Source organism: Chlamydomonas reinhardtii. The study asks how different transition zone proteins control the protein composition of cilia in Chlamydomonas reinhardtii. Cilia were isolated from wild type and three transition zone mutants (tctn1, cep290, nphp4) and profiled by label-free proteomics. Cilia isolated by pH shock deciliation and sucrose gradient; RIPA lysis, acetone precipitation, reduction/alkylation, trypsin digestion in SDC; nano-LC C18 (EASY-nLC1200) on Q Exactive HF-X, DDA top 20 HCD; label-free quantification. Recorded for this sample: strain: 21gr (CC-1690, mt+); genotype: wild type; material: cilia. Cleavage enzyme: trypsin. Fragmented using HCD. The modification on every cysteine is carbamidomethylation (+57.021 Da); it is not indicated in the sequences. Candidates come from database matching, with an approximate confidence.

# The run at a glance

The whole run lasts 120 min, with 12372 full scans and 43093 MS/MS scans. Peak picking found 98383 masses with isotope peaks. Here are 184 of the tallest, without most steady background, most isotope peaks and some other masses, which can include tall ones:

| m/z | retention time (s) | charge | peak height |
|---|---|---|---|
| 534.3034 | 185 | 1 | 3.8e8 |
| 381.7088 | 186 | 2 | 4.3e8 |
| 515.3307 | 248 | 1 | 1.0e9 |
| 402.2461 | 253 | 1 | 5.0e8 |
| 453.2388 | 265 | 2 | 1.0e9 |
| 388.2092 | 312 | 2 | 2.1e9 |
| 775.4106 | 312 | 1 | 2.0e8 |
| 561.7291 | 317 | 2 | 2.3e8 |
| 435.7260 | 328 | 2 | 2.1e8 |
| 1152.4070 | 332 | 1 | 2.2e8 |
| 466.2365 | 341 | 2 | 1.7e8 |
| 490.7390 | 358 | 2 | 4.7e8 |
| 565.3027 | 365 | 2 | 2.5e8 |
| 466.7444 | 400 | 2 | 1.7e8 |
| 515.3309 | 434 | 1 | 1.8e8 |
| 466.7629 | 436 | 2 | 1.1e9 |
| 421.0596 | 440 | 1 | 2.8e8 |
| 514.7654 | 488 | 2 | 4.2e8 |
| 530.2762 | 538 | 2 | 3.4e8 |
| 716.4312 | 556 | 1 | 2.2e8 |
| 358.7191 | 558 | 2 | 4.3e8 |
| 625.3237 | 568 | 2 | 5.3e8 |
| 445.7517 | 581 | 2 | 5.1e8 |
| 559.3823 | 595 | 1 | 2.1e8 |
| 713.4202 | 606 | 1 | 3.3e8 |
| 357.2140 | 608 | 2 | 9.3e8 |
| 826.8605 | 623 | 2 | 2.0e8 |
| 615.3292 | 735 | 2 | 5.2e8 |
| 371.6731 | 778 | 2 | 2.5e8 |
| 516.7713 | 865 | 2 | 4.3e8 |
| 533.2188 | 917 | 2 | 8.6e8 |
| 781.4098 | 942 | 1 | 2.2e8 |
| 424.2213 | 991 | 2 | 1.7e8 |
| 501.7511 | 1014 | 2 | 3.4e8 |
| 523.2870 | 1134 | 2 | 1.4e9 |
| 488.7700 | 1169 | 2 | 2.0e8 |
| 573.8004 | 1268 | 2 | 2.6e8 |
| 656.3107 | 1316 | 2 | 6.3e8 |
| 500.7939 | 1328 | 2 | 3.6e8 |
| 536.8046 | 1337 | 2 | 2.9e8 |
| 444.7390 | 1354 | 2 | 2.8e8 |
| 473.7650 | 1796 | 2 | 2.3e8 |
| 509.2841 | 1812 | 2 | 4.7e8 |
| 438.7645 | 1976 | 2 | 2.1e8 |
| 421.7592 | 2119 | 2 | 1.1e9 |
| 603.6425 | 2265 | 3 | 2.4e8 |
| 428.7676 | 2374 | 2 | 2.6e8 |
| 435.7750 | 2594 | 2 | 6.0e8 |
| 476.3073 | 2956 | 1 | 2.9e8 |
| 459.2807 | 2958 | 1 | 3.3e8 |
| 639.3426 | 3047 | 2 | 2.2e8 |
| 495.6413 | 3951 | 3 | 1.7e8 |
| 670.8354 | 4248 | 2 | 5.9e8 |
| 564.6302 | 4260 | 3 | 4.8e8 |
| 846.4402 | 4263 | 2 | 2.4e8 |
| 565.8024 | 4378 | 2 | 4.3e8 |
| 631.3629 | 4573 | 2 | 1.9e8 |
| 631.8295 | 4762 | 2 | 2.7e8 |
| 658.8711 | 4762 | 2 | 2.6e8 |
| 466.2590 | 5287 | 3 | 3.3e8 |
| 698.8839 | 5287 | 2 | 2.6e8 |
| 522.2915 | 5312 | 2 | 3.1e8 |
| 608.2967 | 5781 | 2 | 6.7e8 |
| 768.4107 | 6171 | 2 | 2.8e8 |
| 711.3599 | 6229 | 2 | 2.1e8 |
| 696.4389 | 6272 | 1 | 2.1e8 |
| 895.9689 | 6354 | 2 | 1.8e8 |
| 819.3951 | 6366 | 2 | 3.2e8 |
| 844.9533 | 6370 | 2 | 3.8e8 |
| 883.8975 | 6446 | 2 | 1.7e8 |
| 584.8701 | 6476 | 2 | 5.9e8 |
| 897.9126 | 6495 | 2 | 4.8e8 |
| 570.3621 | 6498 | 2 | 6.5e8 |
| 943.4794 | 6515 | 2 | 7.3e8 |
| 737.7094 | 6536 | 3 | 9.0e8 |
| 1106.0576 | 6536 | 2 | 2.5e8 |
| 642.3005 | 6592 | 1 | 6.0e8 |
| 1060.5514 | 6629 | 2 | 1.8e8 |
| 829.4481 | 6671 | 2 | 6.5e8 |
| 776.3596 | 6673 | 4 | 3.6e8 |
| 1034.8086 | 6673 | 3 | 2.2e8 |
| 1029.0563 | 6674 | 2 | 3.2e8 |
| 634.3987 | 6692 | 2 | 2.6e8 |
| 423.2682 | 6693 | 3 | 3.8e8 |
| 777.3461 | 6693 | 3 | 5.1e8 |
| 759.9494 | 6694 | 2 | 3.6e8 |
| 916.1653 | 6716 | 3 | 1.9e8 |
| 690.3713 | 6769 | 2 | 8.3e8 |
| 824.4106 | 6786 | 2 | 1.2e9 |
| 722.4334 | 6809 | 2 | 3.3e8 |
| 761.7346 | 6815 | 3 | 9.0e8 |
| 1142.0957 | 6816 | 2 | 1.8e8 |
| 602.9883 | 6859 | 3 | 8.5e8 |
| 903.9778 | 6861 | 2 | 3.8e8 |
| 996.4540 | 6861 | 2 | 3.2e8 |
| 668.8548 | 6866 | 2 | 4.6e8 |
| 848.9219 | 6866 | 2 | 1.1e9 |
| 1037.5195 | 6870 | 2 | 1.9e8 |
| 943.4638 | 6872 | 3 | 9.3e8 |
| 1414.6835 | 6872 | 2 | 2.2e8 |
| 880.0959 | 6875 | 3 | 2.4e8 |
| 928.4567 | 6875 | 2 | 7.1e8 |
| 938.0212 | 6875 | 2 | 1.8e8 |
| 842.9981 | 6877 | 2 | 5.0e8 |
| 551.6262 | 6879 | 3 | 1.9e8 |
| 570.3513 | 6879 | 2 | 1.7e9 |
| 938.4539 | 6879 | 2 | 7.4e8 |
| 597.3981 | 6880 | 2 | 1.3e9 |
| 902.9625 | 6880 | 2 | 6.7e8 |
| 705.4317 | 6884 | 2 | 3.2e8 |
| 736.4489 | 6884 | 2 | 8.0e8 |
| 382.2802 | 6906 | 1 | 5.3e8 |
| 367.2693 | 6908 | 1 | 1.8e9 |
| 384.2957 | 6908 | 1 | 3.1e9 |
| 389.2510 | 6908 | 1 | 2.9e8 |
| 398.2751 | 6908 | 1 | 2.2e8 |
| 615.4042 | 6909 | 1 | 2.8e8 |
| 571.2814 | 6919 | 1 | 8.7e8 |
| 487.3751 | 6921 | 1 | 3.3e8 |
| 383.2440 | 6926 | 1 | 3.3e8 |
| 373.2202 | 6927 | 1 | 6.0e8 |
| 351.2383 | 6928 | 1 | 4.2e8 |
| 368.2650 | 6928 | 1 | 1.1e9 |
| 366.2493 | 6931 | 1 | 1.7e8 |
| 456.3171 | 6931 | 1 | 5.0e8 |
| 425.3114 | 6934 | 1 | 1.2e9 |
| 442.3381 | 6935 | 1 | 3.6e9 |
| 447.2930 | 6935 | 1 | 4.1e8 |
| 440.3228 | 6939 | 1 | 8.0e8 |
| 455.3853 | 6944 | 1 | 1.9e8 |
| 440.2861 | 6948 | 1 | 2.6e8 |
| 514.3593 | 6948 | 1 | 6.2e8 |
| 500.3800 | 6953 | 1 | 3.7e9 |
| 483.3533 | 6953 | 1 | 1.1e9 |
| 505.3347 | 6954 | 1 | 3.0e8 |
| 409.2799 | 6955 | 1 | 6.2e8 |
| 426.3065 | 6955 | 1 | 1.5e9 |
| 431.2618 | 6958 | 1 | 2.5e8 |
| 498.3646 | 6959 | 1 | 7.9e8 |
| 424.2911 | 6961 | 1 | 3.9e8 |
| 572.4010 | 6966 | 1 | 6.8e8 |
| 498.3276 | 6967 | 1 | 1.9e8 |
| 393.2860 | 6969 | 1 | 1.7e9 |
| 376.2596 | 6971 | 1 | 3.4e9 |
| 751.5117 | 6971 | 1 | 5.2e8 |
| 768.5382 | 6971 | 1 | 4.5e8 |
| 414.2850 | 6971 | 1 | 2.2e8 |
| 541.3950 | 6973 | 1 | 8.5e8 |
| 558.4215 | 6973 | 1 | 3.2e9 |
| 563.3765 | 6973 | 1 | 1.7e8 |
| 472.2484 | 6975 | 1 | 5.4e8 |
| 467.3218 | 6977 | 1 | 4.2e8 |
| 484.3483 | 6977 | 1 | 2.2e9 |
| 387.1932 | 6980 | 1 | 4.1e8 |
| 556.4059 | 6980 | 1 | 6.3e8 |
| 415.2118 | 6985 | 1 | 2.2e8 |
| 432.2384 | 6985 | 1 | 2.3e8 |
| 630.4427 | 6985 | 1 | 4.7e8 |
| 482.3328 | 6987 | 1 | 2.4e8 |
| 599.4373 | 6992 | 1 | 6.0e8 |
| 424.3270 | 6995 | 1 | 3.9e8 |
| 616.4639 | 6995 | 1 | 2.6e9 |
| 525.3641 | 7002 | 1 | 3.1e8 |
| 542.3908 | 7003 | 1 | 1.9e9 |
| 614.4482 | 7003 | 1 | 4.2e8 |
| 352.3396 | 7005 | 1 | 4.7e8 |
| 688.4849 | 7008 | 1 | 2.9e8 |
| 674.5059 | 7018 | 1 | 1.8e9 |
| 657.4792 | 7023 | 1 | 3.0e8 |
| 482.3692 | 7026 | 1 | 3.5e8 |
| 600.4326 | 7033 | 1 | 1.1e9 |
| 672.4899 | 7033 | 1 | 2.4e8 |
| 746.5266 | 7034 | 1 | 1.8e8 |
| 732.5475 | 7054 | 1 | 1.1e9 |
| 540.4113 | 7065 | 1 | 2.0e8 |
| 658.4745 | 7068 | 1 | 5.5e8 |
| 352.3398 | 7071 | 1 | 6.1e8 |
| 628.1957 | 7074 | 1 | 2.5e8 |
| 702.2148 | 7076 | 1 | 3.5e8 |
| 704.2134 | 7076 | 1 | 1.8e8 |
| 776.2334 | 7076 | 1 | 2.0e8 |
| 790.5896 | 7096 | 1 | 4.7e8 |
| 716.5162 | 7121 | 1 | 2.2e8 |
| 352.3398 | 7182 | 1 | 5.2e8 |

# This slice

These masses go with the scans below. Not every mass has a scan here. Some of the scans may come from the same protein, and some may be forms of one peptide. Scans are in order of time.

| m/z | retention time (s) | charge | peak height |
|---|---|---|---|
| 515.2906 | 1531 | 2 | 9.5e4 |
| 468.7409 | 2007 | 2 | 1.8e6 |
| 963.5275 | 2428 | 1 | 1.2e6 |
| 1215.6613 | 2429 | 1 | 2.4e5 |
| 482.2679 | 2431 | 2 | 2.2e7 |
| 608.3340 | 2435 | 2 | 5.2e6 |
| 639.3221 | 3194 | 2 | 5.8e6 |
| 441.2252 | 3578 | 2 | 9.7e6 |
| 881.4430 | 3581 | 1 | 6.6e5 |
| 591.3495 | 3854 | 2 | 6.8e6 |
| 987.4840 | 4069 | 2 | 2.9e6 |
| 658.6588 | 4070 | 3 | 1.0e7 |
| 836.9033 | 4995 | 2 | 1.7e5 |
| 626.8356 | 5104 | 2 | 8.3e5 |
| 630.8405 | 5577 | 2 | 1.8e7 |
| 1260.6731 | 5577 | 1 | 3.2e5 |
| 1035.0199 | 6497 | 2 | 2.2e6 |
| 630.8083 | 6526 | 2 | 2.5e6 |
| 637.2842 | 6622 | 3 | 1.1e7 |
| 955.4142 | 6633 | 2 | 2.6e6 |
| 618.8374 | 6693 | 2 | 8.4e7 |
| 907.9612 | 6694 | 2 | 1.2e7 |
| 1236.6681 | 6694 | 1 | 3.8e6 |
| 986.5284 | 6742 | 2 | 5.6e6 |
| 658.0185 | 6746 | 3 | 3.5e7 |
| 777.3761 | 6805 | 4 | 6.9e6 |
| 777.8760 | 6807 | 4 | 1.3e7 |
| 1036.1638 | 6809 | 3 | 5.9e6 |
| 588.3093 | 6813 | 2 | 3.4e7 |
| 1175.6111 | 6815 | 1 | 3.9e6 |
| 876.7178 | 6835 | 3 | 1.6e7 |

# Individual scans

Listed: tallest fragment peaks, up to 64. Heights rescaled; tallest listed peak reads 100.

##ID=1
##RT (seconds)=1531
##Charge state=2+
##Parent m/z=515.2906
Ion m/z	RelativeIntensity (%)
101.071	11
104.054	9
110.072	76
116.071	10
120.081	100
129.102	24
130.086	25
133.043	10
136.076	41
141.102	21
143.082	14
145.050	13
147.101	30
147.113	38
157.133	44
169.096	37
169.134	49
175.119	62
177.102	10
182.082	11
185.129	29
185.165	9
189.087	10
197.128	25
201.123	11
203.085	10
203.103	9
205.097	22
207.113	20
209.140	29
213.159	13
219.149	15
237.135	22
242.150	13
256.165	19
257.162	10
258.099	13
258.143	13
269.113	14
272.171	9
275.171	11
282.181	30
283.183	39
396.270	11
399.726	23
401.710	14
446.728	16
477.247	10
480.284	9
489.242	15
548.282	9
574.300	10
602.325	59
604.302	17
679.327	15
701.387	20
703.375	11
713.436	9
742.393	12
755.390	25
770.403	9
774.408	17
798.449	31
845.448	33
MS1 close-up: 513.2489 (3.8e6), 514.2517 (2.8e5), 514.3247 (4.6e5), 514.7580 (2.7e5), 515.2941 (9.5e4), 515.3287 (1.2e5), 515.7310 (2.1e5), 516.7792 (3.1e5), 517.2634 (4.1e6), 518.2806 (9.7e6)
Fragment assignments:
  175.119 y1
  604.302 y5
  703.375 y6
  774.408 y7
  845.448 y8
  185.129 b2
  256.165 b3
  257.162 y2-NH3
  157.133 a2
  101.071 immonium Q
Leading candidate: ALAAVQDSVR, moderate
From: NADP-dependent oxidoreductase domain-containing protein (CHLRE_16g692800v5, A8JBH9), if the peptide is right

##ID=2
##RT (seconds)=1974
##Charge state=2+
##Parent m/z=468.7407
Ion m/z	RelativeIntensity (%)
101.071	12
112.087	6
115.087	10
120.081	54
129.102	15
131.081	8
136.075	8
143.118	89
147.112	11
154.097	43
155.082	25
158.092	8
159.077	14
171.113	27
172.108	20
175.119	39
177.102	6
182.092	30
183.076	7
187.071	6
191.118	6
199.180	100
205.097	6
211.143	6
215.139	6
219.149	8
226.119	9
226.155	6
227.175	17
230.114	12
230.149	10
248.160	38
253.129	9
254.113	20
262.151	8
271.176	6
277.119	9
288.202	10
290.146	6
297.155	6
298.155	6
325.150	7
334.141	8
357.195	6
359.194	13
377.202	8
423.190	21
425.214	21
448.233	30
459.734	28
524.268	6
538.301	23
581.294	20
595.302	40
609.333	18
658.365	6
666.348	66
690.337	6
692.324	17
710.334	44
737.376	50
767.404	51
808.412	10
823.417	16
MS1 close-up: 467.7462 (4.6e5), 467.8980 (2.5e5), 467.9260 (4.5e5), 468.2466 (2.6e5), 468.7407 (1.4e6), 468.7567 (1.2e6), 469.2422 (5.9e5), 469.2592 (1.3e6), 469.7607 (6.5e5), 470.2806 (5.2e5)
Fragment assignments:
  175.119 y1
  288.202 y2
  448.233 y3
  595.302 y4
  298.155 y4++
  737.376 y6
  808.412 y7
  158.092 y1-NH3
  271.176 y2-NH3
  182.092 b2-H2O
  183.076 b2-NH3
  253.129 b3-H2O
  254.113 b3-NH3
  325.150 b4-NH3
  101.071 a1
  172.108 a2
  459.734 precursor-H2O++
  112.087 immonium R-NH3
  120.081 immonium F
Leading candidate: QAAAFCLR, very high
From: Sperm-associated antigen 6 (CHLRE_09g394251v5, A0A2K3DEG1)
Looks chimeric with: IIEGFETK, 2+, precursor 468.76. Ions: y1 147.112, b2 227.175, y2 248.160, y3 377.202, y4 524.268, y5 581.294, y6 710.334, y7 823.417

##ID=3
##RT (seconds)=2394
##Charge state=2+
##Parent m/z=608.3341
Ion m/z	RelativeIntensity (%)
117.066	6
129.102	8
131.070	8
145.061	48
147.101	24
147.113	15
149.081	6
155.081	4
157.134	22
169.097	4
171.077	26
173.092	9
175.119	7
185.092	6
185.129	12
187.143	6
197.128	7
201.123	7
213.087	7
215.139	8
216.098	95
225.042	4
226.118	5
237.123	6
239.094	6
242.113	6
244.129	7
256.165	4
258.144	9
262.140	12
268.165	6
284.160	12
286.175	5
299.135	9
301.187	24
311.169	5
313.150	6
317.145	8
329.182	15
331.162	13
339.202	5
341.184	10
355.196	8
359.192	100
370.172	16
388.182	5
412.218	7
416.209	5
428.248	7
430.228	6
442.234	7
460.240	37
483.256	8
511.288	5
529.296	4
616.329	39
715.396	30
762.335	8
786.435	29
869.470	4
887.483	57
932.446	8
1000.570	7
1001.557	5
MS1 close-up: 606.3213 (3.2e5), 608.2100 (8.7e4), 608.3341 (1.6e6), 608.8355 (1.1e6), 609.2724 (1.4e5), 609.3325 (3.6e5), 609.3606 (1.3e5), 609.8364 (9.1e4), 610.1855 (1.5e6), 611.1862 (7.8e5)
Fragment assignments:
  147.113 y1
  262.140 y2
  359.192 y3
  460.240 y4
  616.329 y6
  715.396 y7
  786.435 y8
  887.483 y9
  1000.570 y10
  145.061 b2
  216.098 b3
  329.182 b4
  430.228 b5
  129.102 y1-H2O
  244.129 y2-H2O
  341.184 y3-H2O
  442.234 y4-H2O
  869.470 y9-H2O
  311.169 b4-H2O
  412.218 b5-H2O
  483.256 b6-H2O
  117.066 a2
  301.187 a4
  155.081 internal TA-H2O
  157.134 internal AI-CO
  173.092 internal TA
  185.092 internal PD-CO
  185.129 internal AI
  187.143 internal IT-CO
  197.128 internal IT-H2O
  201.123 internal VT
  213.087 internal PD
  215.139 internal IT
  256.165 internal VGV
  258.144 internal GVT
  268.165 internal AIT-H2O
  286.175 internal AIT
  355.196 internal GVTP
Leading candidate: SGAITAVGVTPDK, very high
From: Cilia- and flagella-associated protein 52 (CFAP52, A8ILK1)

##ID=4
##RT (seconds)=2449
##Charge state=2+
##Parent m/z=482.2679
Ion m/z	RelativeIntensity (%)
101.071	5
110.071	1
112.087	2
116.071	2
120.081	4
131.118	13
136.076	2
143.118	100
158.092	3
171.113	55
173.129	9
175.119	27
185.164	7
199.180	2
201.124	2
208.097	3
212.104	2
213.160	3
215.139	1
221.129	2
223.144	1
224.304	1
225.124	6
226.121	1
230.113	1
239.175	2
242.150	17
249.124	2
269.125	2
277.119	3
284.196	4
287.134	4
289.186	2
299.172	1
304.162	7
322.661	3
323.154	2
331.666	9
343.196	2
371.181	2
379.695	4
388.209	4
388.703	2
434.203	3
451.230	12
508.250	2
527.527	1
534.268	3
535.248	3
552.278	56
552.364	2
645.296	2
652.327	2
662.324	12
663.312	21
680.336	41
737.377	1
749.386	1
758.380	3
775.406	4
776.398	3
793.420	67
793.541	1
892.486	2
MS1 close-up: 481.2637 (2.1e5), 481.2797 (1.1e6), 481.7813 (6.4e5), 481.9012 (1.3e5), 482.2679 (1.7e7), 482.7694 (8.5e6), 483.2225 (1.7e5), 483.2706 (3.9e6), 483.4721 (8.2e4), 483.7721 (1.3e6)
Fragment assignments:
  175.119 y1
  304.162 y2
  451.230 y3
  552.278 y4
  680.336 y5
  793.420 y6
  892.486 y7
  171.113 b2
  284.196 b3
  158.092 y1-NH3
  287.134 y2-NH3
  434.203 y3-NH3
  534.268 y4-H2O
  535.248 y4-NH3
  662.324 y5-H2O
  663.312 y5-NH3
  331.666 y5-H2O++
  775.406 y6-H2O
  776.398 y6-NH3
  388.209 y6-H2O++
  388.703 y6-NH3++
  143.118 a2
  185.164 internal VL-CO
  212.104 internal QT-H2O
  213.160 internal VL
  221.129 internal TF-CO
  230.113 internal QT
  242.150 internal LQ
  249.124 internal TF
  277.119 internal FE
  343.196 internal LQT
  101.071 immonium Q
  112.087 immonium R-NH3
  120.081 immonium F
Leading candidate: AVLQTFER, very high
From: Sperm-associated antigen 6 (CHLRE_09g394251v5, A0A2K3DEG1)

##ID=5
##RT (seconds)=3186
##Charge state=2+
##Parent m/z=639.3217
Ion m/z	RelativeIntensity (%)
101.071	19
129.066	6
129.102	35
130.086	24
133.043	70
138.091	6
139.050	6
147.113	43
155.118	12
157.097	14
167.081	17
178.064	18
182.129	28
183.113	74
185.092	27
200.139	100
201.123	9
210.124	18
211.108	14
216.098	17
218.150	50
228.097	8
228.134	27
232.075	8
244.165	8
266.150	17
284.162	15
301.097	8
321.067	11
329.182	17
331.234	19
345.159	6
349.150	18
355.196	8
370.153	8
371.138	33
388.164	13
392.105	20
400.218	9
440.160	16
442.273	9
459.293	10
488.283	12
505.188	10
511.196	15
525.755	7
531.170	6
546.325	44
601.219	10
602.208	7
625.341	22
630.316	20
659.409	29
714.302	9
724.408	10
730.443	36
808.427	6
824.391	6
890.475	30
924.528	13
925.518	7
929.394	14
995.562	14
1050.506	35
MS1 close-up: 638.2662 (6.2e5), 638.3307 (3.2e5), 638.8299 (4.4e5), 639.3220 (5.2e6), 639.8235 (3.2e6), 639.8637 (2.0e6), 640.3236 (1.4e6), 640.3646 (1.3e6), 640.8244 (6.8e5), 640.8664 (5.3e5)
Fragment assignments:
  147.113 y1
  218.150 y2
  331.234 y3
  459.293 y4
  546.325 y5
  659.409 y6
  730.443 y7
  890.475 y8
  1050.506 y9
  525.755 y9++
  228.134 b2
  388.164 b3
  129.102 y1-H2O
  130.086 y1-NH3
  201.123 y2-NH3
  210.124 b2-H2O
  211.108 b2-NH3
  370.153 b3-H2O
  371.138 b3-NH3
  531.170 b4-NH3
  601.219 b5-H2O
  602.208 b5-NH3
  714.302 b6-H2O
  929.394 b8-H2O
  101.071 a1
  200.139 a2
  630.316 precursor-H2O++
  216.098 internal SQ
  232.075 internal CA
  321.067 internal CC
  329.182 internal LSQ
  345.159 internal CAL
  392.105 internal CCA
  400.218 internal ALSQ
  505.188 internal CCAL
  133.043 immonium C(cam)
Leading candidate: QVCCALSQIAK, very high
From: Sperm-associated antigen 6 (CHLRE_09g394251v5, A0A2K3DEG1)

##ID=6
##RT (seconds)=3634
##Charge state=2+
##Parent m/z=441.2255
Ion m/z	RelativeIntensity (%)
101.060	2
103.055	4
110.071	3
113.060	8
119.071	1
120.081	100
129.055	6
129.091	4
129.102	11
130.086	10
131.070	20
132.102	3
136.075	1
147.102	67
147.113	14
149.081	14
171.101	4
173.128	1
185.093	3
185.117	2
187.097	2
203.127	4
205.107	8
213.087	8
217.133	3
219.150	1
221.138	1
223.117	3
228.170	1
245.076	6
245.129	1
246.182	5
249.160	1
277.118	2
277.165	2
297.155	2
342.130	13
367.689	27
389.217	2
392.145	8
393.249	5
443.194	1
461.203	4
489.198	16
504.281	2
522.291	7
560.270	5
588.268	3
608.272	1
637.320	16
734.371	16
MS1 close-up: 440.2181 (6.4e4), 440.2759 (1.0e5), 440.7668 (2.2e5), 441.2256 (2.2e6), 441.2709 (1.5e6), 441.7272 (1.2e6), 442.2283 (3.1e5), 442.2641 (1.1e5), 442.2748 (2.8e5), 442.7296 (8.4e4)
Fragment assignments:
  147.113 y1
  246.182 y2
  393.249 y3
  522.291 y4
  637.320 y5
  734.371 y6
  367.689 y6++
  245.129 b2
  489.198 b4
  129.102 y1-H2O
  130.086 y1-NH3
  228.170 y2-H2O
  504.281 y4-H2O
  217.133 a2
  461.203 a4
  185.093 internal PD-CO
  213.087 internal PD
  245.076 internal DE
  277.118 internal EF
  342.130 internal PDE
  392.145 internal DEF
  588.268 internal PDEFV
  120.081 immonium F
Leading candidate: FPDEFVK, very high
From: Sperm-associated antigen 6 (CHLRE_09g394251v5, A0A2K3DEG1)

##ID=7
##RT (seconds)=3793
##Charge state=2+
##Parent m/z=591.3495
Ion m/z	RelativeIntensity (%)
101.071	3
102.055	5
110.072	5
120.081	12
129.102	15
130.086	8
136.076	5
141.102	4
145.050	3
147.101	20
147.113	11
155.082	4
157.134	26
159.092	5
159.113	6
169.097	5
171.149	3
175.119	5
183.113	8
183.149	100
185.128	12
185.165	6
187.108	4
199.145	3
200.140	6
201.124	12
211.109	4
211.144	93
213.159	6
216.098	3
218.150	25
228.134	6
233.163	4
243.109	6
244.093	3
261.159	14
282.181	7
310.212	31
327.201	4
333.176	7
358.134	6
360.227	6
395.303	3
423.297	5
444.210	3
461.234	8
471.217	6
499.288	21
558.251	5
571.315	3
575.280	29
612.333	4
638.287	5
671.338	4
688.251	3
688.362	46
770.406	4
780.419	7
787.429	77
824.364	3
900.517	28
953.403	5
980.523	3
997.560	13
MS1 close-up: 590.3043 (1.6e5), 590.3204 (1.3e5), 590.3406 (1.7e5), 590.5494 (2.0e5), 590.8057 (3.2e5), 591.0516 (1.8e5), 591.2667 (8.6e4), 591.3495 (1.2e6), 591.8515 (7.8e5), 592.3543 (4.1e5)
Fragment assignments:
  147.113 y1
  218.150 y2
  333.176 y3
  461.234 y4
  575.280 y5
  688.362 y6
  787.429 y7
  900.517 y8
  997.560 y9
  499.288 y9++
  185.128 b2
  282.181 b3
  129.102 y1-H2O
  130.086 y1-NH3
  200.140 y2-H2O
  201.124 y2-NH3
  444.210 y4-NH3
  558.251 y5-NH3
  671.338 y6-NH3
  770.406 y7-NH3
  157.134 a2
  141.102 internal AP-CO
  169.097 internal AP
  183.149 internal PL-CO
  185.165 internal LV-CO
  211.144 internal PL
  213.159 internal LV
  216.098 internal QD-CO
  228.134 internal IN
  243.109 internal NQ
  244.093 internal QD
  310.212 internal PLV
  327.201 internal VIN
  358.134 internal NQD
  423.297 internal PLVI
  471.217 internal INQD
  101.071 immonium Q
Leading candidate: LAPLVINQDAK, very high
From: Sperm-associated antigen 6 (CHLRE_09g394251v5, A0A2K3DEG1)

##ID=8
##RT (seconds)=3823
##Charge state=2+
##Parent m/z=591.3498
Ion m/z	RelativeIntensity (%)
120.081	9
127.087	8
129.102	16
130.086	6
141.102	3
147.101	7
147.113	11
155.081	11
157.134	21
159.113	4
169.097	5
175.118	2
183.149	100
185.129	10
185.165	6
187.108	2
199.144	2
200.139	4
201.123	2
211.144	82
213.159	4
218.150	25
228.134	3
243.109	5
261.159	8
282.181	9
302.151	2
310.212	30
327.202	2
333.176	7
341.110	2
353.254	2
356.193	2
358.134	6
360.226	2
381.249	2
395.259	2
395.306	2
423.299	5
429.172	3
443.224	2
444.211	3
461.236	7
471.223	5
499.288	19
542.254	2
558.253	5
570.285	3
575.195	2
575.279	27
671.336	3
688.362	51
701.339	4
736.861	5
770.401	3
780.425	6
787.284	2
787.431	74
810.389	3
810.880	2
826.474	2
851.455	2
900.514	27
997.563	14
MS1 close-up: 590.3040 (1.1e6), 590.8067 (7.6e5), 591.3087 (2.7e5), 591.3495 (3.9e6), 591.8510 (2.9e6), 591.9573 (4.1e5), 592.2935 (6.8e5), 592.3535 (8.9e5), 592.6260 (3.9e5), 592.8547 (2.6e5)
Same precursor as scan 7. Recurring here: that scan's y3, y4, y5, y6, y7, y8, y9 and y9++.
Fragment assignments:
  147.113 y1
  218.150 y2
  333.176 y3
  461.236 y4
  575.279 y5
  688.362 y6
  787.431 y7
  900.514 y8
  997.563 y9
  499.288 y9++
  185.129 b2
  282.181 b3
  129.102 y1-H2O
  130.086 y1-NH3
  200.139 y2-H2O
  201.123 y2-NH3
  443.224 y4-H2O
  444.211 y4-NH3
  558.253 y5-NH3
  671.336 y6-NH3
  770.401 y7-NH3
  157.134 a2
  141.102 internal AP-CO
  169.097 internal AP
  183.149 internal PL-CO
  185.165 internal LV-CO
  211.144 internal PL
  213.159 internal LV
  228.134 internal IN
  243.109 internal NQ
  310.212 internal PLV
  327.202 internal VIN
  356.193 internal INQ
  358.134 internal NQD
  381.249 internal APLV
  423.299 internal PLVI
  429.172 internal NQDA
  471.223 internal INQD
Leading candidate: LAPLVINQDAK, very high
From: Sperm-associated antigen 6 (CHLRE_09g394251v5, A0A2K3DEG1)

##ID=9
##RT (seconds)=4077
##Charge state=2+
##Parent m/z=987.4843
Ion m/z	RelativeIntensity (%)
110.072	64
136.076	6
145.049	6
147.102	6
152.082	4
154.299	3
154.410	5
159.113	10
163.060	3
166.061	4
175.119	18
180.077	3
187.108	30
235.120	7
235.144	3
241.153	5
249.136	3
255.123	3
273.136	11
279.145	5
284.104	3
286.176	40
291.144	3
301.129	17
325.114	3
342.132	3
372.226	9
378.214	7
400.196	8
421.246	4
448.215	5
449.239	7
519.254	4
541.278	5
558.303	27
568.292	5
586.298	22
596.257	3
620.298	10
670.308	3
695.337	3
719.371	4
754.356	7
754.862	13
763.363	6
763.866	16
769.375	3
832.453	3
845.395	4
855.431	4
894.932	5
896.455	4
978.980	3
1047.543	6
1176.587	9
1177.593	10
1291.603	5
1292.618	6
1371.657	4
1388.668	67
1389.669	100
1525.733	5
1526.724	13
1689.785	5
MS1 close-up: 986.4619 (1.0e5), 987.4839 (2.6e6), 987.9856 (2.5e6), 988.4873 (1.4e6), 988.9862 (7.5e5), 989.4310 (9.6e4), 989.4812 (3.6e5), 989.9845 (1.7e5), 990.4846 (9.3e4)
Fragment assignments:
  175.119 y1
  448.215 y4
  519.254 y5
  620.298 y6
  719.371 y7
  832.453 y8
  1047.543 y10
  1176.587 y11
  1291.603 y12
  1388.668 y13
  1525.733 y14
  763.363 y14++
  187.108 b2
  286.176 b3
  449.239 b4
  586.298 b5
  754.356 y14-H2O++
  568.292 b5-H2O
  159.113 a2
  421.246 a4
  558.303 a5
  235.120 internal HP
  273.136 internal YH-CO
  301.129 internal YH
  342.132 internal PDE
  400.196 internal VYH
  670.308 internal PDESQL
  110.072 immonium H
  136.076 immonium Y
  1177.593 y11 13C
  1292.618 y12 13C
  1389.669 y13 13C
Leading candidate: SVVYHPDESQLVTAGTDR, very high
From: Cilia- and flagella-associated protein 52 (CFAP52, A8ILK1)

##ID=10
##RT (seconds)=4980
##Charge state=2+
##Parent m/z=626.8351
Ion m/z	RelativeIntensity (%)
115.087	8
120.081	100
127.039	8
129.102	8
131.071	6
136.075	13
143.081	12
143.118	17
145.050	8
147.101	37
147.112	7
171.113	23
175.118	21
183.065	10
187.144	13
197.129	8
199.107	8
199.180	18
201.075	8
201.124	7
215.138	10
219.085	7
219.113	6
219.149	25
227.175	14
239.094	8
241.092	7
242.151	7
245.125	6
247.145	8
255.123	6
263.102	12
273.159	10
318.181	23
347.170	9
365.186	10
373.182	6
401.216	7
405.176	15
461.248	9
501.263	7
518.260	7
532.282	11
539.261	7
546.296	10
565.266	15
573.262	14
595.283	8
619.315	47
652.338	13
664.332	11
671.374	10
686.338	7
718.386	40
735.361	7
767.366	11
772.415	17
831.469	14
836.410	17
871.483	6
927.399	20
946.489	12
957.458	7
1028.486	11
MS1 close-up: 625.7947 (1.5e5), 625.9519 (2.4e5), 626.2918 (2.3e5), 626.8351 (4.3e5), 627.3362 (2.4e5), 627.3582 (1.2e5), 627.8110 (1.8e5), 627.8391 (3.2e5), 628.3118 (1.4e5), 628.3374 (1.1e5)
Fragment assignments:
  147.112 y1
  365.186 y3
  565.266 y5
  664.332 y6
  735.361 y7
  836.410 y8
  171.113 b2
  318.181 b3
  129.102 y1-H2O
  201.124 y2-NH3
  501.263 y5-CH4SO
  671.374 y7-CH4SO
  772.415 y8-CH4SO
  871.483 y9-CH4SO
  143.118 a2
  242.151 internal AVA
  120.081 immonium F
Leading candidate: VAFVTAVAEM[Oxidation]AK, very high
From: Sperm-associated antigen 6 (CHLRE_09g394251v5, A0A2K3DEG1)
Looks chimeric with: LTICDLSYNR, 2+, precursor 627.81. Ions: y1 175.118, b2 215.138, y4 539.261, y5 652.338, y6 767.366, y7 927.399

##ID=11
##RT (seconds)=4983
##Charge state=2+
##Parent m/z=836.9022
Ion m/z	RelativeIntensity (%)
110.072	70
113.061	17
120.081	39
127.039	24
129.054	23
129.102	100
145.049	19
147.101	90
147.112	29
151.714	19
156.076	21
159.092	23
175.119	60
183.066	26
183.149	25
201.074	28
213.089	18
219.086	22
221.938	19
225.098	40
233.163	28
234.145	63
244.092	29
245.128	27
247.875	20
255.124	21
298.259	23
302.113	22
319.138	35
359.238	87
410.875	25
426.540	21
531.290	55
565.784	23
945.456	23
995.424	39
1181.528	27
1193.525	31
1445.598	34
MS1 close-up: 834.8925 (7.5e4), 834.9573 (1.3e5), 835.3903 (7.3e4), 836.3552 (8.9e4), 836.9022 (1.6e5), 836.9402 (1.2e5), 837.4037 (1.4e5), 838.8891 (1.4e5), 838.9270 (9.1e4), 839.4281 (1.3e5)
Fragment assignments:
  175.119 y1
  359.238 y3
  531.290 y5
  1181.528 y10
  244.092 internal GN[Deamidated]A
  159.092 immonium W
Leading candidate: KVTYWDAYDGN[Deamidated]AIR, high
From: Cilia- and flagella-associated protein 52 (CFAP52, A8ILK1)

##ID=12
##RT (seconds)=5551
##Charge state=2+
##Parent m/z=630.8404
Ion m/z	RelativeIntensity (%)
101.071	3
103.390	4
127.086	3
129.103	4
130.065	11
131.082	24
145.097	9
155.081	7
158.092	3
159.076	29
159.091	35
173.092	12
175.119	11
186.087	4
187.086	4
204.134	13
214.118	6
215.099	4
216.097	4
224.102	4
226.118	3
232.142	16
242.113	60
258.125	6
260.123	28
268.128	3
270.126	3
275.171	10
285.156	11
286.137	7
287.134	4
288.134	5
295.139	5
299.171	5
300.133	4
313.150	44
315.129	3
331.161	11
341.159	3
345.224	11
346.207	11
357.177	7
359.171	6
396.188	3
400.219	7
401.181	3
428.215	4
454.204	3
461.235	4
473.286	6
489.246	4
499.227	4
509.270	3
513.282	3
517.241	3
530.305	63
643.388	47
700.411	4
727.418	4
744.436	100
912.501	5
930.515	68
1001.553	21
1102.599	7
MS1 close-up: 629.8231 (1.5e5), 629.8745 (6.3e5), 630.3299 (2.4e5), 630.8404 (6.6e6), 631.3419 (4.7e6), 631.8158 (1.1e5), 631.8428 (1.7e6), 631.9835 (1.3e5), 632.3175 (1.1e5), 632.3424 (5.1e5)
Fragment assignments:
  175.119 y1
  232.142 y2
  345.224 y3
  473.286 y4
  530.305 y5
  643.388 y6
  744.436 y7
  930.515 y8
  1001.553 y9
  1102.599 y10
  159.076 b2
  260.123 b3
  331.161 b4
  517.241 b5
  158.092 y1-NH3
  513.282 y5-NH3
  912.501 y8-H2O
  242.113 b3-H2O
  313.150 b4-H2O
  499.227 b5-H2O
  131.082 a2
  489.246 a5
  145.097 internal AT-CO
  155.081 internal AT-H2O
  173.092 internal AT
  186.087 internal GQ
  258.125 internal AW
  270.126 internal WT-H2O
  288.134 internal WT
  299.171 internal LGQ
  341.159 internal TAW-H2O
  359.171 internal TAW
  400.219 internal TLGQ
  101.071 immonium Q
  159.091 immonium W
Leading candidate: SATAWTLGQIGR, very high
From: Sperm-associated antigen 6 (CHLRE_09g394251v5, A0A2K3DEG1)

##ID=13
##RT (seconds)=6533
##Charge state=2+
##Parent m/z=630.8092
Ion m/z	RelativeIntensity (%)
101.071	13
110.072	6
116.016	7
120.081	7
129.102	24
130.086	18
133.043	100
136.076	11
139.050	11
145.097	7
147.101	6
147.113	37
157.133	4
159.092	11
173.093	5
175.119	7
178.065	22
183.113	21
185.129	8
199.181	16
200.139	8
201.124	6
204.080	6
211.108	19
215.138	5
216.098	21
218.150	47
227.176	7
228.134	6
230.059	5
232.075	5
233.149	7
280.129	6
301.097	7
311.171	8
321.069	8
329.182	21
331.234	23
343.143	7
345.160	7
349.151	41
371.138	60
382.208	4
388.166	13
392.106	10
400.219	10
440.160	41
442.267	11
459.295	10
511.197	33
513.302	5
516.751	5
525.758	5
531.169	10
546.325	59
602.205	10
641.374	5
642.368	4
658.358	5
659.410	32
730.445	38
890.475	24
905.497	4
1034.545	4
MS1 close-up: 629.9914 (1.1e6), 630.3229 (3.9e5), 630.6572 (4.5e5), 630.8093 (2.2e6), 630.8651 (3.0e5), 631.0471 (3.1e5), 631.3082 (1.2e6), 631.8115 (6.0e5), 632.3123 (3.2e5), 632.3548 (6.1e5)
Compared with scan 5, this peptide measures about 17.02 Da lighter. Recurring here: scan 5's y2, y3, y4, y5, y6, y7, y8 and y9++. Moved by the same mass: that scan's b2 to 211.108, b3 to 371.138.
Fragment assignments:
  147.113 y1
  218.150 y2
  331.234 y3
  459.295 y4
  546.325 y5
  659.410 y6
  730.445 y7
  890.475 y8
  525.758 y9++
  211.108 b2
  371.138 b3
  531.169 b4
  602.205 b5
  129.102 y1-H2O
  130.086 y1-NH3
  200.139 y2-H2O
  201.124 y2-NH3
  442.267 y4-NH3
  516.751 y9-H2O++
  183.113 a2
  343.143 a3
  157.133 internal AL-CO
  185.129 internal AL
  204.080 internal CA-CO
  216.098 internal SQ
  232.075 internal CA
  311.171 internal LSQ-H2O
  321.069 internal CC
  329.182 internal LSQ
  345.160 internal CAL
  392.106 internal CCA
  400.219 internal ALSQ
  101.071 immonium Q
  133.043 immonium C(cam)
Leading candidate: [Gln->pyro-Glu]-QVCCALSQIAK, very high
From: Sperm-associated antigen 6 (CHLRE_09g394251v5, A0A2K3DEG1)

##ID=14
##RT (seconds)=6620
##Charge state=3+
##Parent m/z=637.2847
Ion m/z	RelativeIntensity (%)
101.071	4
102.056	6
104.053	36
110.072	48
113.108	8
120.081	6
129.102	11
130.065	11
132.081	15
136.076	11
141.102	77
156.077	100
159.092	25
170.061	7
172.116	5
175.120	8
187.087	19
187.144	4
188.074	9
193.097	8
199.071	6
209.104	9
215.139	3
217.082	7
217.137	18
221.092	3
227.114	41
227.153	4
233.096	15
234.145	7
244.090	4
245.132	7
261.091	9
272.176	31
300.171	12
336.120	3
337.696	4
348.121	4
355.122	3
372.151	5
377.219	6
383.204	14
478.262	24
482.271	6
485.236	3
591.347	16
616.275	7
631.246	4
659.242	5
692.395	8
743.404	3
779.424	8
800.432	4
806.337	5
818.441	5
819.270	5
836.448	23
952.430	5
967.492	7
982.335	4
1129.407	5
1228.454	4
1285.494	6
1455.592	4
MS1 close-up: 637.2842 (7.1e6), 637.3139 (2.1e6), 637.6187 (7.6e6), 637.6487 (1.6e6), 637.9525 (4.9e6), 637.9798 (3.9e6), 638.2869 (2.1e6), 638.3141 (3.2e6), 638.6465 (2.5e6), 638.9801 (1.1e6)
Fragment assignments:
  156.077 y1
  227.114 y2
  383.204 y4
  482.271 y5
  952.430 y8
  300.171 b2
  209.104 y2-H2O
  272.176 a2
  336.120 internal GYD
  102.056 immonium E
  110.072 immonium H
  120.081 immonium F
  136.076 immonium Y
  159.092 immonium W
Leading candidate: LWGYDEGHCYFVGVAH, high
From: Cilia- and flagella-associated protein 52 (CFAP52, A8ILK1)

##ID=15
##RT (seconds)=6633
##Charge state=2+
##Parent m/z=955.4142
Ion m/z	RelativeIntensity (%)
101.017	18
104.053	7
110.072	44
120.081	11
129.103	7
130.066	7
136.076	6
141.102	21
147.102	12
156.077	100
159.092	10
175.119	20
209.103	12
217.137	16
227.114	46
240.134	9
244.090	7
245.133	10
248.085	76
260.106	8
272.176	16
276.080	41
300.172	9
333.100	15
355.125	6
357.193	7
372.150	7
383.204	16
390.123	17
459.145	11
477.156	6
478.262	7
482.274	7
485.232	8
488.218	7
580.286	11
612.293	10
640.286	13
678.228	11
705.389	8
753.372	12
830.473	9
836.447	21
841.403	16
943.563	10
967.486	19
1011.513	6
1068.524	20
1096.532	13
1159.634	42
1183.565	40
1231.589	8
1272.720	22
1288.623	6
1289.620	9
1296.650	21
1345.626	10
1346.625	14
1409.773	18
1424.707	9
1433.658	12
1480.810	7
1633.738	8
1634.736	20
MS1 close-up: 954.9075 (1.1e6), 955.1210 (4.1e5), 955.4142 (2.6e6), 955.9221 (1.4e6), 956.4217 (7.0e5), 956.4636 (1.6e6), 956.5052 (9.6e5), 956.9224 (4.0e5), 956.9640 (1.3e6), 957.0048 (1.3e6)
Same neutral mass as scan 14, at another charge and at about the same time. The peaks in common include that scan's b2, y1, y2, y4 and y5.
Fragment assignments:
  156.077 y1
  227.114 y2
  383.204 y4
  482.274 y5
  300.172 b2
  357.193 b3
  209.103 y2-H2O
  272.176 a2
  110.072 immonium H
  120.081 immonium F
  136.076 immonium Y
  159.092 immonium W
Leading candidate: LWGYDEGHCYFVGVAH, low
From: Cilia- and flagella-associated protein 52 (CFAP52, A8ILK1), if the peptide is right

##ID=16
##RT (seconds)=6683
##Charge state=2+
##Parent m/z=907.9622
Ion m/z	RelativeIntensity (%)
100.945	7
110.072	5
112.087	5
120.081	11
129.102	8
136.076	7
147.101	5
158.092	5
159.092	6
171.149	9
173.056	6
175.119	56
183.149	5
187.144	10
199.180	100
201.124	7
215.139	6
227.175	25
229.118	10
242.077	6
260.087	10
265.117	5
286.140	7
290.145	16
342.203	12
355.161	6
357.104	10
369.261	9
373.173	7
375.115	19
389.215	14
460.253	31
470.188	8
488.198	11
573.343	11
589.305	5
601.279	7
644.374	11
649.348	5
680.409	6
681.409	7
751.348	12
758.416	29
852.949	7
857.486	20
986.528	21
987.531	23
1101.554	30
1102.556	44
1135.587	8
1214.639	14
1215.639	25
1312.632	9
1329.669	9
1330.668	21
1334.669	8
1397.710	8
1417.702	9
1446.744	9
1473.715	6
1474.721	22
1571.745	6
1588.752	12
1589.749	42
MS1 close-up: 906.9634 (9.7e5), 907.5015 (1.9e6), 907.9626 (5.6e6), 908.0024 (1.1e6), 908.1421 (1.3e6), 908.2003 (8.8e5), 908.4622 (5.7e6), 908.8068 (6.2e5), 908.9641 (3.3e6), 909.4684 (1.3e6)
Fragment assignments:
  175.119 y1
  290.145 y2
  389.215 y3
  460.253 y4
  644.374 y6
  758.416 y7
  857.486 y8
  986.528 y9
  1101.554 y10
  1214.639 y11
  1329.669 y12
  1473.715 y14
  1588.752 y15
  227.175 b2
  342.203 b3
  601.279 b6
  158.092 y1-NH3
  1312.632 y12-NH3
  199.180 a2
  173.056 internal DG
  201.124 internal ID-CO
  229.118 internal ID
  242.077 internal DGS-H2O
  260.087 internal DGS
  286.140 internal IDG
  373.173 internal IDGS
  375.115 internal DGSD
  112.087 immonium R-NH3
  987.531 y9 13C
Leading candidate: IIDGSDLDEVNALAVDR, very high
From: Cilia- and flagella-associated protein 52 (CFAP52, A8ILK1)

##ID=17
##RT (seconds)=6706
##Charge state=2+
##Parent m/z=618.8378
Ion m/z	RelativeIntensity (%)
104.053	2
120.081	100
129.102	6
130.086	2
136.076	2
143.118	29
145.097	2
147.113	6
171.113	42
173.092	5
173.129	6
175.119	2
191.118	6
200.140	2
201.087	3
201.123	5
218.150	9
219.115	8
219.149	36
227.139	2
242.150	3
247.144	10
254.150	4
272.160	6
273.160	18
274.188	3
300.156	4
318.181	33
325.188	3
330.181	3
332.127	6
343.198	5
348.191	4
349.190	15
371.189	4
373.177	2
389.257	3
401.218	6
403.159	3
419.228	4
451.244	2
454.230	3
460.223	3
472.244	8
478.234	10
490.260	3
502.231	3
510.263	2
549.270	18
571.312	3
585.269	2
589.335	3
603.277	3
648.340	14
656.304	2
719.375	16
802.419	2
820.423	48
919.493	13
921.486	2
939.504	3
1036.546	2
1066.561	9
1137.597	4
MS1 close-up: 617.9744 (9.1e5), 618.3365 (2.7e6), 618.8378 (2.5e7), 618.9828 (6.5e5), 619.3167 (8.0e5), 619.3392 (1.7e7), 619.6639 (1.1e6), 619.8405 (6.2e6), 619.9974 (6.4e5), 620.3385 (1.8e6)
Compared with scan 10, this peptide measures about 15.99 Da lighter. The peaks in common include scan 10's b2, b3 and y1. Moved by the same mass: scan 10's y3 to 349.190, y5 to 549.270, y6 to 648.340, y7 to 719.375, y8 to 820.423.
Fragment assignments:
  147.113 y1
  218.150 y2
  349.190 y3
  478.234 y4
  549.270 y5
  648.340 y6
  719.375 y7
  820.423 y8
  919.493 y9
  1066.561 y10
  1137.597 y11
  171.113 b2
  318.181 b3
  589.335 b6
  129.102 y1-H2O
  130.086 y1-NH3
  200.140 y2-H2O
  201.123 y2-NH3
  460.223 y4-H2O
  802.419 y8-H2O
  451.244 y9-H2O++
  143.118 a2
  145.097 internal TA-CO
  173.092 internal TA
  201.087 internal AE
  219.149 internal FV-CO
  242.150 internal AVA
  247.144 internal FV
  254.150 internal VTA-H2O
  272.160 internal VTA
  300.156 internal VAE
  330.181 internal FVT-H2O
  332.127 internal AEM
  343.198 internal TAVA
  348.191 internal FVT
  371.189 internal AVAE
  419.228 internal AFVT
  104.053 immonium M
  120.081 immonium F
Leading candidate: VAFVTAVAEMAK, very high
From: Sperm-associated antigen 6 (CHLRE_09g394251v5, A0A2K3DEG1)

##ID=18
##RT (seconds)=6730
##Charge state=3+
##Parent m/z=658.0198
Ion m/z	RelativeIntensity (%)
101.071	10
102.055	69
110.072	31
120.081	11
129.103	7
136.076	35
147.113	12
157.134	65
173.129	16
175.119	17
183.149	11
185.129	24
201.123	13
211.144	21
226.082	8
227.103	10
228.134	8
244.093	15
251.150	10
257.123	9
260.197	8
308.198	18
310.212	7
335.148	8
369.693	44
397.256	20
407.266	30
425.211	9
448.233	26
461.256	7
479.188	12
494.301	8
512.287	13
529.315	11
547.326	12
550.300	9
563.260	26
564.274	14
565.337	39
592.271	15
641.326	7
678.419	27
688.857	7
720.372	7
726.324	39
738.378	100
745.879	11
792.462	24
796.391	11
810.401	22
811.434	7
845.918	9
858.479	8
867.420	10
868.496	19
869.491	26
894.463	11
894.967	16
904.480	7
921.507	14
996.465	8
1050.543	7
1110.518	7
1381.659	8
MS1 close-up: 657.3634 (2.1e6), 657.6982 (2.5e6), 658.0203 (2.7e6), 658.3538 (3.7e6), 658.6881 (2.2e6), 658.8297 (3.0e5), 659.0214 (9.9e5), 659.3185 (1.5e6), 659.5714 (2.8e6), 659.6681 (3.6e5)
Fragment assignments:
  147.113 y1
  260.197 y2
  397.256 y3
  512.287 y4
  641.326 y5
  738.378 y6
  369.693 y6++
  867.420 y7
  996.465 y8
  1381.659 y12
  894.463 y16++
  185.129 b2
  678.419 b7
  129.103 y1-H2O
  720.372 y6-H2O
  425.211 y7-H2O++
  157.134 a2
  308.198 internal LPP
  310.212 internal PLV
  407.266 internal PPLV
  479.188 internal PEDH
  494.301 internal PPLVS
  565.337 internal PPLVSA
  592.271 internal PEDHL
  102.055 immonium E
  110.072 immonium H
  894.967 y16++ 13C
Leading candidate: ALPPLVSALNEEPEDHLK, very high
From: Sperm-associated antigen 6 (CHLRE_09g394251v5, A0A2K3DEG1)

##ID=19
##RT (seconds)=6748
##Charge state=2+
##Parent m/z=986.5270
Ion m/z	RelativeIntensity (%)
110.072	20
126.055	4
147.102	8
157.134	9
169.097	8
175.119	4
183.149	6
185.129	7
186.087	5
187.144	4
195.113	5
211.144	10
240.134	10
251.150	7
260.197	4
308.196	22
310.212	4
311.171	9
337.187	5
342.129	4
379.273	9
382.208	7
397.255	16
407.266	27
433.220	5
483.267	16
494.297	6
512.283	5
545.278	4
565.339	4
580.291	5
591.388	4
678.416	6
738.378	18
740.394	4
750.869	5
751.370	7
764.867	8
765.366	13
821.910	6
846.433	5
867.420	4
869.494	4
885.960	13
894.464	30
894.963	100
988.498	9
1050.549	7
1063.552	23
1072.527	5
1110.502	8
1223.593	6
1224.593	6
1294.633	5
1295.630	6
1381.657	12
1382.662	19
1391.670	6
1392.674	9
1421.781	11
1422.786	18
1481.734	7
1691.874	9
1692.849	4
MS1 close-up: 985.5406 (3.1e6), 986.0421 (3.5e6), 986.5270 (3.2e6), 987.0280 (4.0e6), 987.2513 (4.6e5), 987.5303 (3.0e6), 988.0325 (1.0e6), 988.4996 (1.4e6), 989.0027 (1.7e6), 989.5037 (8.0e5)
Same neutral mass as scan 18, in a different charge state and at about the same time. Shared peaks include that scan's b7, y2, y3, y4, y6, y7, y12 and y16++.
Fragment assignments:
  260.197 y2
  397.255 y3
  512.283 y4
  738.378 y6
  867.420 y7
  1110.502 y9
  1223.593 y10
  1294.633 y11
  1381.657 y12
  894.464 y16++
  185.129 b2
  591.388 b6
  678.416 b7
  157.134 a2
  308.196 internal LPP
  310.212 internal PLV
  342.129 internal PED
  407.266 internal PPLV
  494.297 internal PPLVS
  565.339 internal PPLVSA
  110.072 immonium H
  1224.593 y10 13C
  1295.630 y11 13C
  1382.662 y12 13C
Leading candidate: ALPPLVSALNEEPEDHLK, very high
From: Sperm-associated antigen 6 (CHLRE_09g394251v5, A0A2K3DEG1)

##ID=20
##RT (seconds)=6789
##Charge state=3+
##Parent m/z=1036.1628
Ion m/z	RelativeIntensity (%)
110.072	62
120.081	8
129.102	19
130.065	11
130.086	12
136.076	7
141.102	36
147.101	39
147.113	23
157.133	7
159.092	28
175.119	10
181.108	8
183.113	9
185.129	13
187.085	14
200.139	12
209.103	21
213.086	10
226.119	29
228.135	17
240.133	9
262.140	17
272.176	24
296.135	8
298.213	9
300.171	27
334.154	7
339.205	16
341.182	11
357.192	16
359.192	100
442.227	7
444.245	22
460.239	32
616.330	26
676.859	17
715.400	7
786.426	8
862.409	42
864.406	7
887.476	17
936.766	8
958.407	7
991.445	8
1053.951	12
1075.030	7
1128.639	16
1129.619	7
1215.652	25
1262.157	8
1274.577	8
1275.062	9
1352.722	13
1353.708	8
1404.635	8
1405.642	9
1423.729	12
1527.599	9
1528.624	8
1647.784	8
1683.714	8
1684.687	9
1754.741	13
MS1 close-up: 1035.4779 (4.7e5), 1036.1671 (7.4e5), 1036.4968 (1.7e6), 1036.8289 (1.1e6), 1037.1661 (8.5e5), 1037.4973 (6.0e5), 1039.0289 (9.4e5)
Compared with scan 14, this peptide measures about 1196.63 Da heavier. Recurring here: scan 14's b2. Shifted by that mass: scan 14's y1 to 1352.722 (y14 here), y2 to 1423.729 (y15 here).
Fragment assignments:
  147.113 y1
  262.140 y2
  359.192 y3
  460.239 y4
  616.330 y6
  715.400 y7
  786.426 y8
  887.476 y9
  444.245 y9++
  1128.639 y12
  1215.652 y13
  1352.722 y14
  676.859 y14++
  1423.729 y15
  1075.030 y21++
  300.171 b2
  357.192 b3
  958.407 b8
  1683.714 b14
  1754.741 b15
  1053.951 b19++
  1274.577 b24++
  129.102 y1-H2O
  130.086 y1-NH3
  341.182 y3-H2O
  442.227 y4-H2O
  272.176 a2
  157.133 internal AI-CO
  181.108 internal AH-CO
  185.129 internal AI
  209.103 internal AH
  213.086 internal PD
  228.135 internal GVA
  296.135 internal AHS
  110.072 immonium H
  120.081 immonium F
  136.076 immonium Y
  159.092 immonium W
Leading candidate: LWGYDEGHCYFVGVAHSGAITAVGVTPDK, very high
From: Cilia- and flagella-associated protein 52 (CFAP52, A8ILK1)

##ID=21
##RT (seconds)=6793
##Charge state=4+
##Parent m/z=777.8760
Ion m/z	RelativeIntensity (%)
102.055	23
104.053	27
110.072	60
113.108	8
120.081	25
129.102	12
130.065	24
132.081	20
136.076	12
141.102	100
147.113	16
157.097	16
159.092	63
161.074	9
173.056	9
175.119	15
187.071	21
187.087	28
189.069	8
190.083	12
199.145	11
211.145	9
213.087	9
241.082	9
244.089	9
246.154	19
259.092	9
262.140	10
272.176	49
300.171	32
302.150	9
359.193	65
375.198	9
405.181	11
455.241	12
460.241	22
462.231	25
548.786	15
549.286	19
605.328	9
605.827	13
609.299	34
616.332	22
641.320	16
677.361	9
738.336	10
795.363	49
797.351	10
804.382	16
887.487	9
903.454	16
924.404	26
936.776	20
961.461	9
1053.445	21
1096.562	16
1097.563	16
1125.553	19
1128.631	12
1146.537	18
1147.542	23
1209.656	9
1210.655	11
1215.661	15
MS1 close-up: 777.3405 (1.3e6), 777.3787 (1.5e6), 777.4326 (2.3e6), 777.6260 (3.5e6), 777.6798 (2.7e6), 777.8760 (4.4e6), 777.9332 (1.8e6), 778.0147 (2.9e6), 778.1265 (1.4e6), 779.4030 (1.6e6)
Fragment assignments:
  147.113 y1
  262.140 y2
  359.193 y3
  460.241 y4
  616.332 y6
  887.487 y9
  1128.631 y12
  1215.661 y13
  300.171 b2
  129.102 y1-H2O
  272.176 a2
  102.055 immonium E
  110.072 immonium H
  120.081 immonium F
  136.076 immonium Y
  159.092 immonium W
Leading candidate: LWGYDEGHCYFVGVAHSGAITAVGVTPDK as its M+2 isotope, high
From: Cilia- and flagella-associated protein 52 (CFAP52, A8ILK1)

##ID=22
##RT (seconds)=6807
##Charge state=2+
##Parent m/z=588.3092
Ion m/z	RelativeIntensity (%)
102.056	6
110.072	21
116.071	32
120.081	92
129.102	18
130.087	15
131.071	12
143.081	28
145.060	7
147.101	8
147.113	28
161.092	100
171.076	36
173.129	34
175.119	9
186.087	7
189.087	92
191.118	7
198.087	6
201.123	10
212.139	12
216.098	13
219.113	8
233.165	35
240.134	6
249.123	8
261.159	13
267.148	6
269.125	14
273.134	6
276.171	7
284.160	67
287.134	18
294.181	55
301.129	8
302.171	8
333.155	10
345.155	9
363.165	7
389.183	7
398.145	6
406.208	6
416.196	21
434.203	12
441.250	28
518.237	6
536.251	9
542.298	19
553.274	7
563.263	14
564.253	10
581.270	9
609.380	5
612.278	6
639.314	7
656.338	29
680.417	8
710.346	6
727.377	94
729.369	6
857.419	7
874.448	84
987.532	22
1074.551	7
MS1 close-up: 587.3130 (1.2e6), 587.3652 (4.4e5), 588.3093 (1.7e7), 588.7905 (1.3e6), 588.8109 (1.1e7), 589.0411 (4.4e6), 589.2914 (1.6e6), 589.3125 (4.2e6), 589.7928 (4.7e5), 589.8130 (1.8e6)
Fragment assignments:
  147.113 y1
  294.181 y2
  441.250 y3
  542.298 y4
  656.338 y5
  727.377 y6
  874.448 y7
  987.532 y8
  189.087 b2
  302.171 b3
  129.102 y1-H2O
  130.087 y1-NH3
  276.171 y2-H2O
  639.314 y5-NH3
  710.346 y6-NH3
  857.419 y7-NH3
  171.076 b2-H2O
  284.160 b3-H2O
  161.092 a2
  173.129 internal SL-CO
  186.087 internal AN
  191.118 internal FA-CO
  198.087 internal NT-H2O
  201.123 internal SL
  216.098 internal NT
  219.113 internal FA
  233.165 internal LF-CO
  249.123 internal TF
  261.159 internal LF
  269.125 internal ANT-H2O
  287.134 internal ANT
  333.155 internal FAN
  345.155 internal NTF-H2O
  363.165 internal NTF
  434.203 internal FANT
  120.081 immonium F
Leading candidate: TSLFANTFFK, very high
From: Cilia- and flagella-associated protein 52 (CFAP52, A8ILK1)

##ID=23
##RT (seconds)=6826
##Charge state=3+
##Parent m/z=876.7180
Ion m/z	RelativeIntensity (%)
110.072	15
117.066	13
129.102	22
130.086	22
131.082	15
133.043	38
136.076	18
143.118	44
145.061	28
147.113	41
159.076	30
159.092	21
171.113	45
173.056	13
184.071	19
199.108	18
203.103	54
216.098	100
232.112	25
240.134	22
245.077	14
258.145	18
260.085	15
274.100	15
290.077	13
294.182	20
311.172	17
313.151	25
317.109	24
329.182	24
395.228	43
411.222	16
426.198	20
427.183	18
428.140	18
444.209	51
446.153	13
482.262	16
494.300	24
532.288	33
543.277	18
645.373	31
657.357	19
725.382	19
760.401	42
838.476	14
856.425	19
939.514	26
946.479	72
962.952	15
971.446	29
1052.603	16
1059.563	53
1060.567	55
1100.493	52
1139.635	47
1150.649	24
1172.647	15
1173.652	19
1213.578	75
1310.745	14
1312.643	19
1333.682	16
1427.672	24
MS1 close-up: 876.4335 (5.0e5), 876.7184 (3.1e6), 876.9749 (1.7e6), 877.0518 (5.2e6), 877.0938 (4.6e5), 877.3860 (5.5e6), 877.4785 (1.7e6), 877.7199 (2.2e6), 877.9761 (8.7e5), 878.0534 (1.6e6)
Fragment assignments:
  147.113 y1
  294.182 y2
  395.228 y3
  532.288 y4
  645.373 y5
  760.401 y6
  946.479 y7
  1059.563 y8
  1172.647 y9
  145.061 b2
  317.109 b4
  446.153 b5
  129.102 y1-H2O
  130.086 y1-NH3
  184.071 b3-H2O
  428.140 b5-H2O
  117.066 a2
  240.134 internal VSA-H2O
  258.145 internal VSA
  110.072 immonium H
  133.043 immonium C(cam)
  159.092 immonium W
  1060.567 y8 13C
  1173.652 y9 13C
Leading candidate: GSGDECVSASSDGSCILWDLHTFK, very high
From: Cilia- and flagella-associated protein 52 (CFAP52, A8ILK1)

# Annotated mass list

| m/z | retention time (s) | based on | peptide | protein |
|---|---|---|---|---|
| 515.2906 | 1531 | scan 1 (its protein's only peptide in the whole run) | ALAAVQDSVR (uncertain) | NADP-dependent oxidoreductase domain-containing protein (A8JBH9), if the peptide is right (rests on one peptide) |
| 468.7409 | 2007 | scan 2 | QAAAFCLR | Sperm-associated antigen 6 (A0A2K3DEG1) |
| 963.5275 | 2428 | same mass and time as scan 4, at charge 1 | AVLQTFER | Sperm-associated antigen 6 (A0A2K3DEG1) |
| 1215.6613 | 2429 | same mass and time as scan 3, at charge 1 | SGAITAVGVTPDK | CFAP52 |
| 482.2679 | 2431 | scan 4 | AVLQTFER | Sperm-associated antigen 6 (A0A2K3DEG1) |
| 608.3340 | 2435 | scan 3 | SGAITAVGVTPDK | CFAP52 |
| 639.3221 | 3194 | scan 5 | QVCCALSQIAK | Sperm-associated antigen 6 (A0A2K3DEG1) |
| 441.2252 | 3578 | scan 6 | FPDEFVK | Sperm-associated antigen 6 (A0A2K3DEG1) |
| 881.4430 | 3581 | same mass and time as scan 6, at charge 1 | FPDEFVK | Sperm-associated antigen 6 (A0A2K3DEG1) |
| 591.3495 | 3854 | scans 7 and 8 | LAPLVINQDAK | Sperm-associated antigen 6 (A0A2K3DEG1) |
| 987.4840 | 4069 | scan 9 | SVVYHPDESQLVTAGTDR | CFAP52 |
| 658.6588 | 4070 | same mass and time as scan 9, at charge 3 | SVVYHPDESQLVTAGTDR | CFAP52 |
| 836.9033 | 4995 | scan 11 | KVTYWDAYDGN[Deamidated]AIR | CFAP52 |
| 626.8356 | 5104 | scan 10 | VAFVTAVAEM[Oxidation]AK | Sperm-associated antigen 6 (A0A2K3DEG1) |
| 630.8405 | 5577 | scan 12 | SATAWTLGQIGR | Sperm-associated antigen 6 (A0A2K3DEG1) |
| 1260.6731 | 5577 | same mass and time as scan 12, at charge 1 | SATAWTLGQIGR | Sperm-associated antigen 6 (A0A2K3DEG1) |
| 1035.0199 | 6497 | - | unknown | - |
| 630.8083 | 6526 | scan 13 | [Gln->pyro-Glu]-QVCCALSQIAK | Sperm-associated antigen 6 (A0A2K3DEG1) |
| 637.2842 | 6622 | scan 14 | LWGYDEGHCYFVGVAH | CFAP52 |
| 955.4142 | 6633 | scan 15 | LWGYDEGHCYFVGVAH (uncertain) | CFAP52, if the peptide is right |
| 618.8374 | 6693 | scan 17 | VAFVTAVAEMAK | Sperm-associated antigen 6 (A0A2K3DEG1) |
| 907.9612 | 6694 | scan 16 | IIDGSDLDEVNALAVDR | CFAP52 |
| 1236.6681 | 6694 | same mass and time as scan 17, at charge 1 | VAFVTAVAEMAK | Sperm-associated antigen 6 (A0A2K3DEG1) |
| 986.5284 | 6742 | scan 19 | ALPPLVSALNEEPEDHLK | Sperm-associated antigen 6 (A0A2K3DEG1) |
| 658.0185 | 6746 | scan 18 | ALPPLVSALNEEPEDHLK | Sperm-associated antigen 6 (A0A2K3DEG1) |
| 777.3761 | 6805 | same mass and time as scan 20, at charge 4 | LWGYDEGHCYFVGVAHSGAITAVGVTPDK | CFAP52 |
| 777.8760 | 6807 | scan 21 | LWGYDEGHCYFVGVAHSGAITAVGVTPDK as its M+2 isotope | CFAP52 |
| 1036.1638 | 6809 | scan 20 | LWGYDEGHCYFVGVAHSGAITAVGVTPDK | CFAP52 |
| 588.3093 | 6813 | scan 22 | TSLFANTFFK | CFAP52 |
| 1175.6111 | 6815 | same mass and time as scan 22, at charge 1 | TSLFANTFFK | CFAP52 |
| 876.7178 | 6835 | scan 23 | GSGDECVSASSDGSCILWDLHTFK | CFAP52 |

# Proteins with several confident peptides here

- Scans 2, 4, 5, 6, 7, 8, 10, 12, 13, 17, 18 and 19: 8 peptides of Sperm-associated antigen 6 (CHLRE_09g394251v5, A0A2K3DEG1). These scans cover residues 5-12, 18-29, 101-108, 214-224, 228-238, 262-268 and 336-365 of its 512 residues.
- Scans 3, 9, 11, 14, 16, 20, 21, 22 and 23: 8 peptides of Cilia- and flagella-associated protein 52 (CFAP52, A8ILK1). These scans cover residues 461-484, 487-545 and 561-589 of its 615 residues. Scan 15 may belong here too.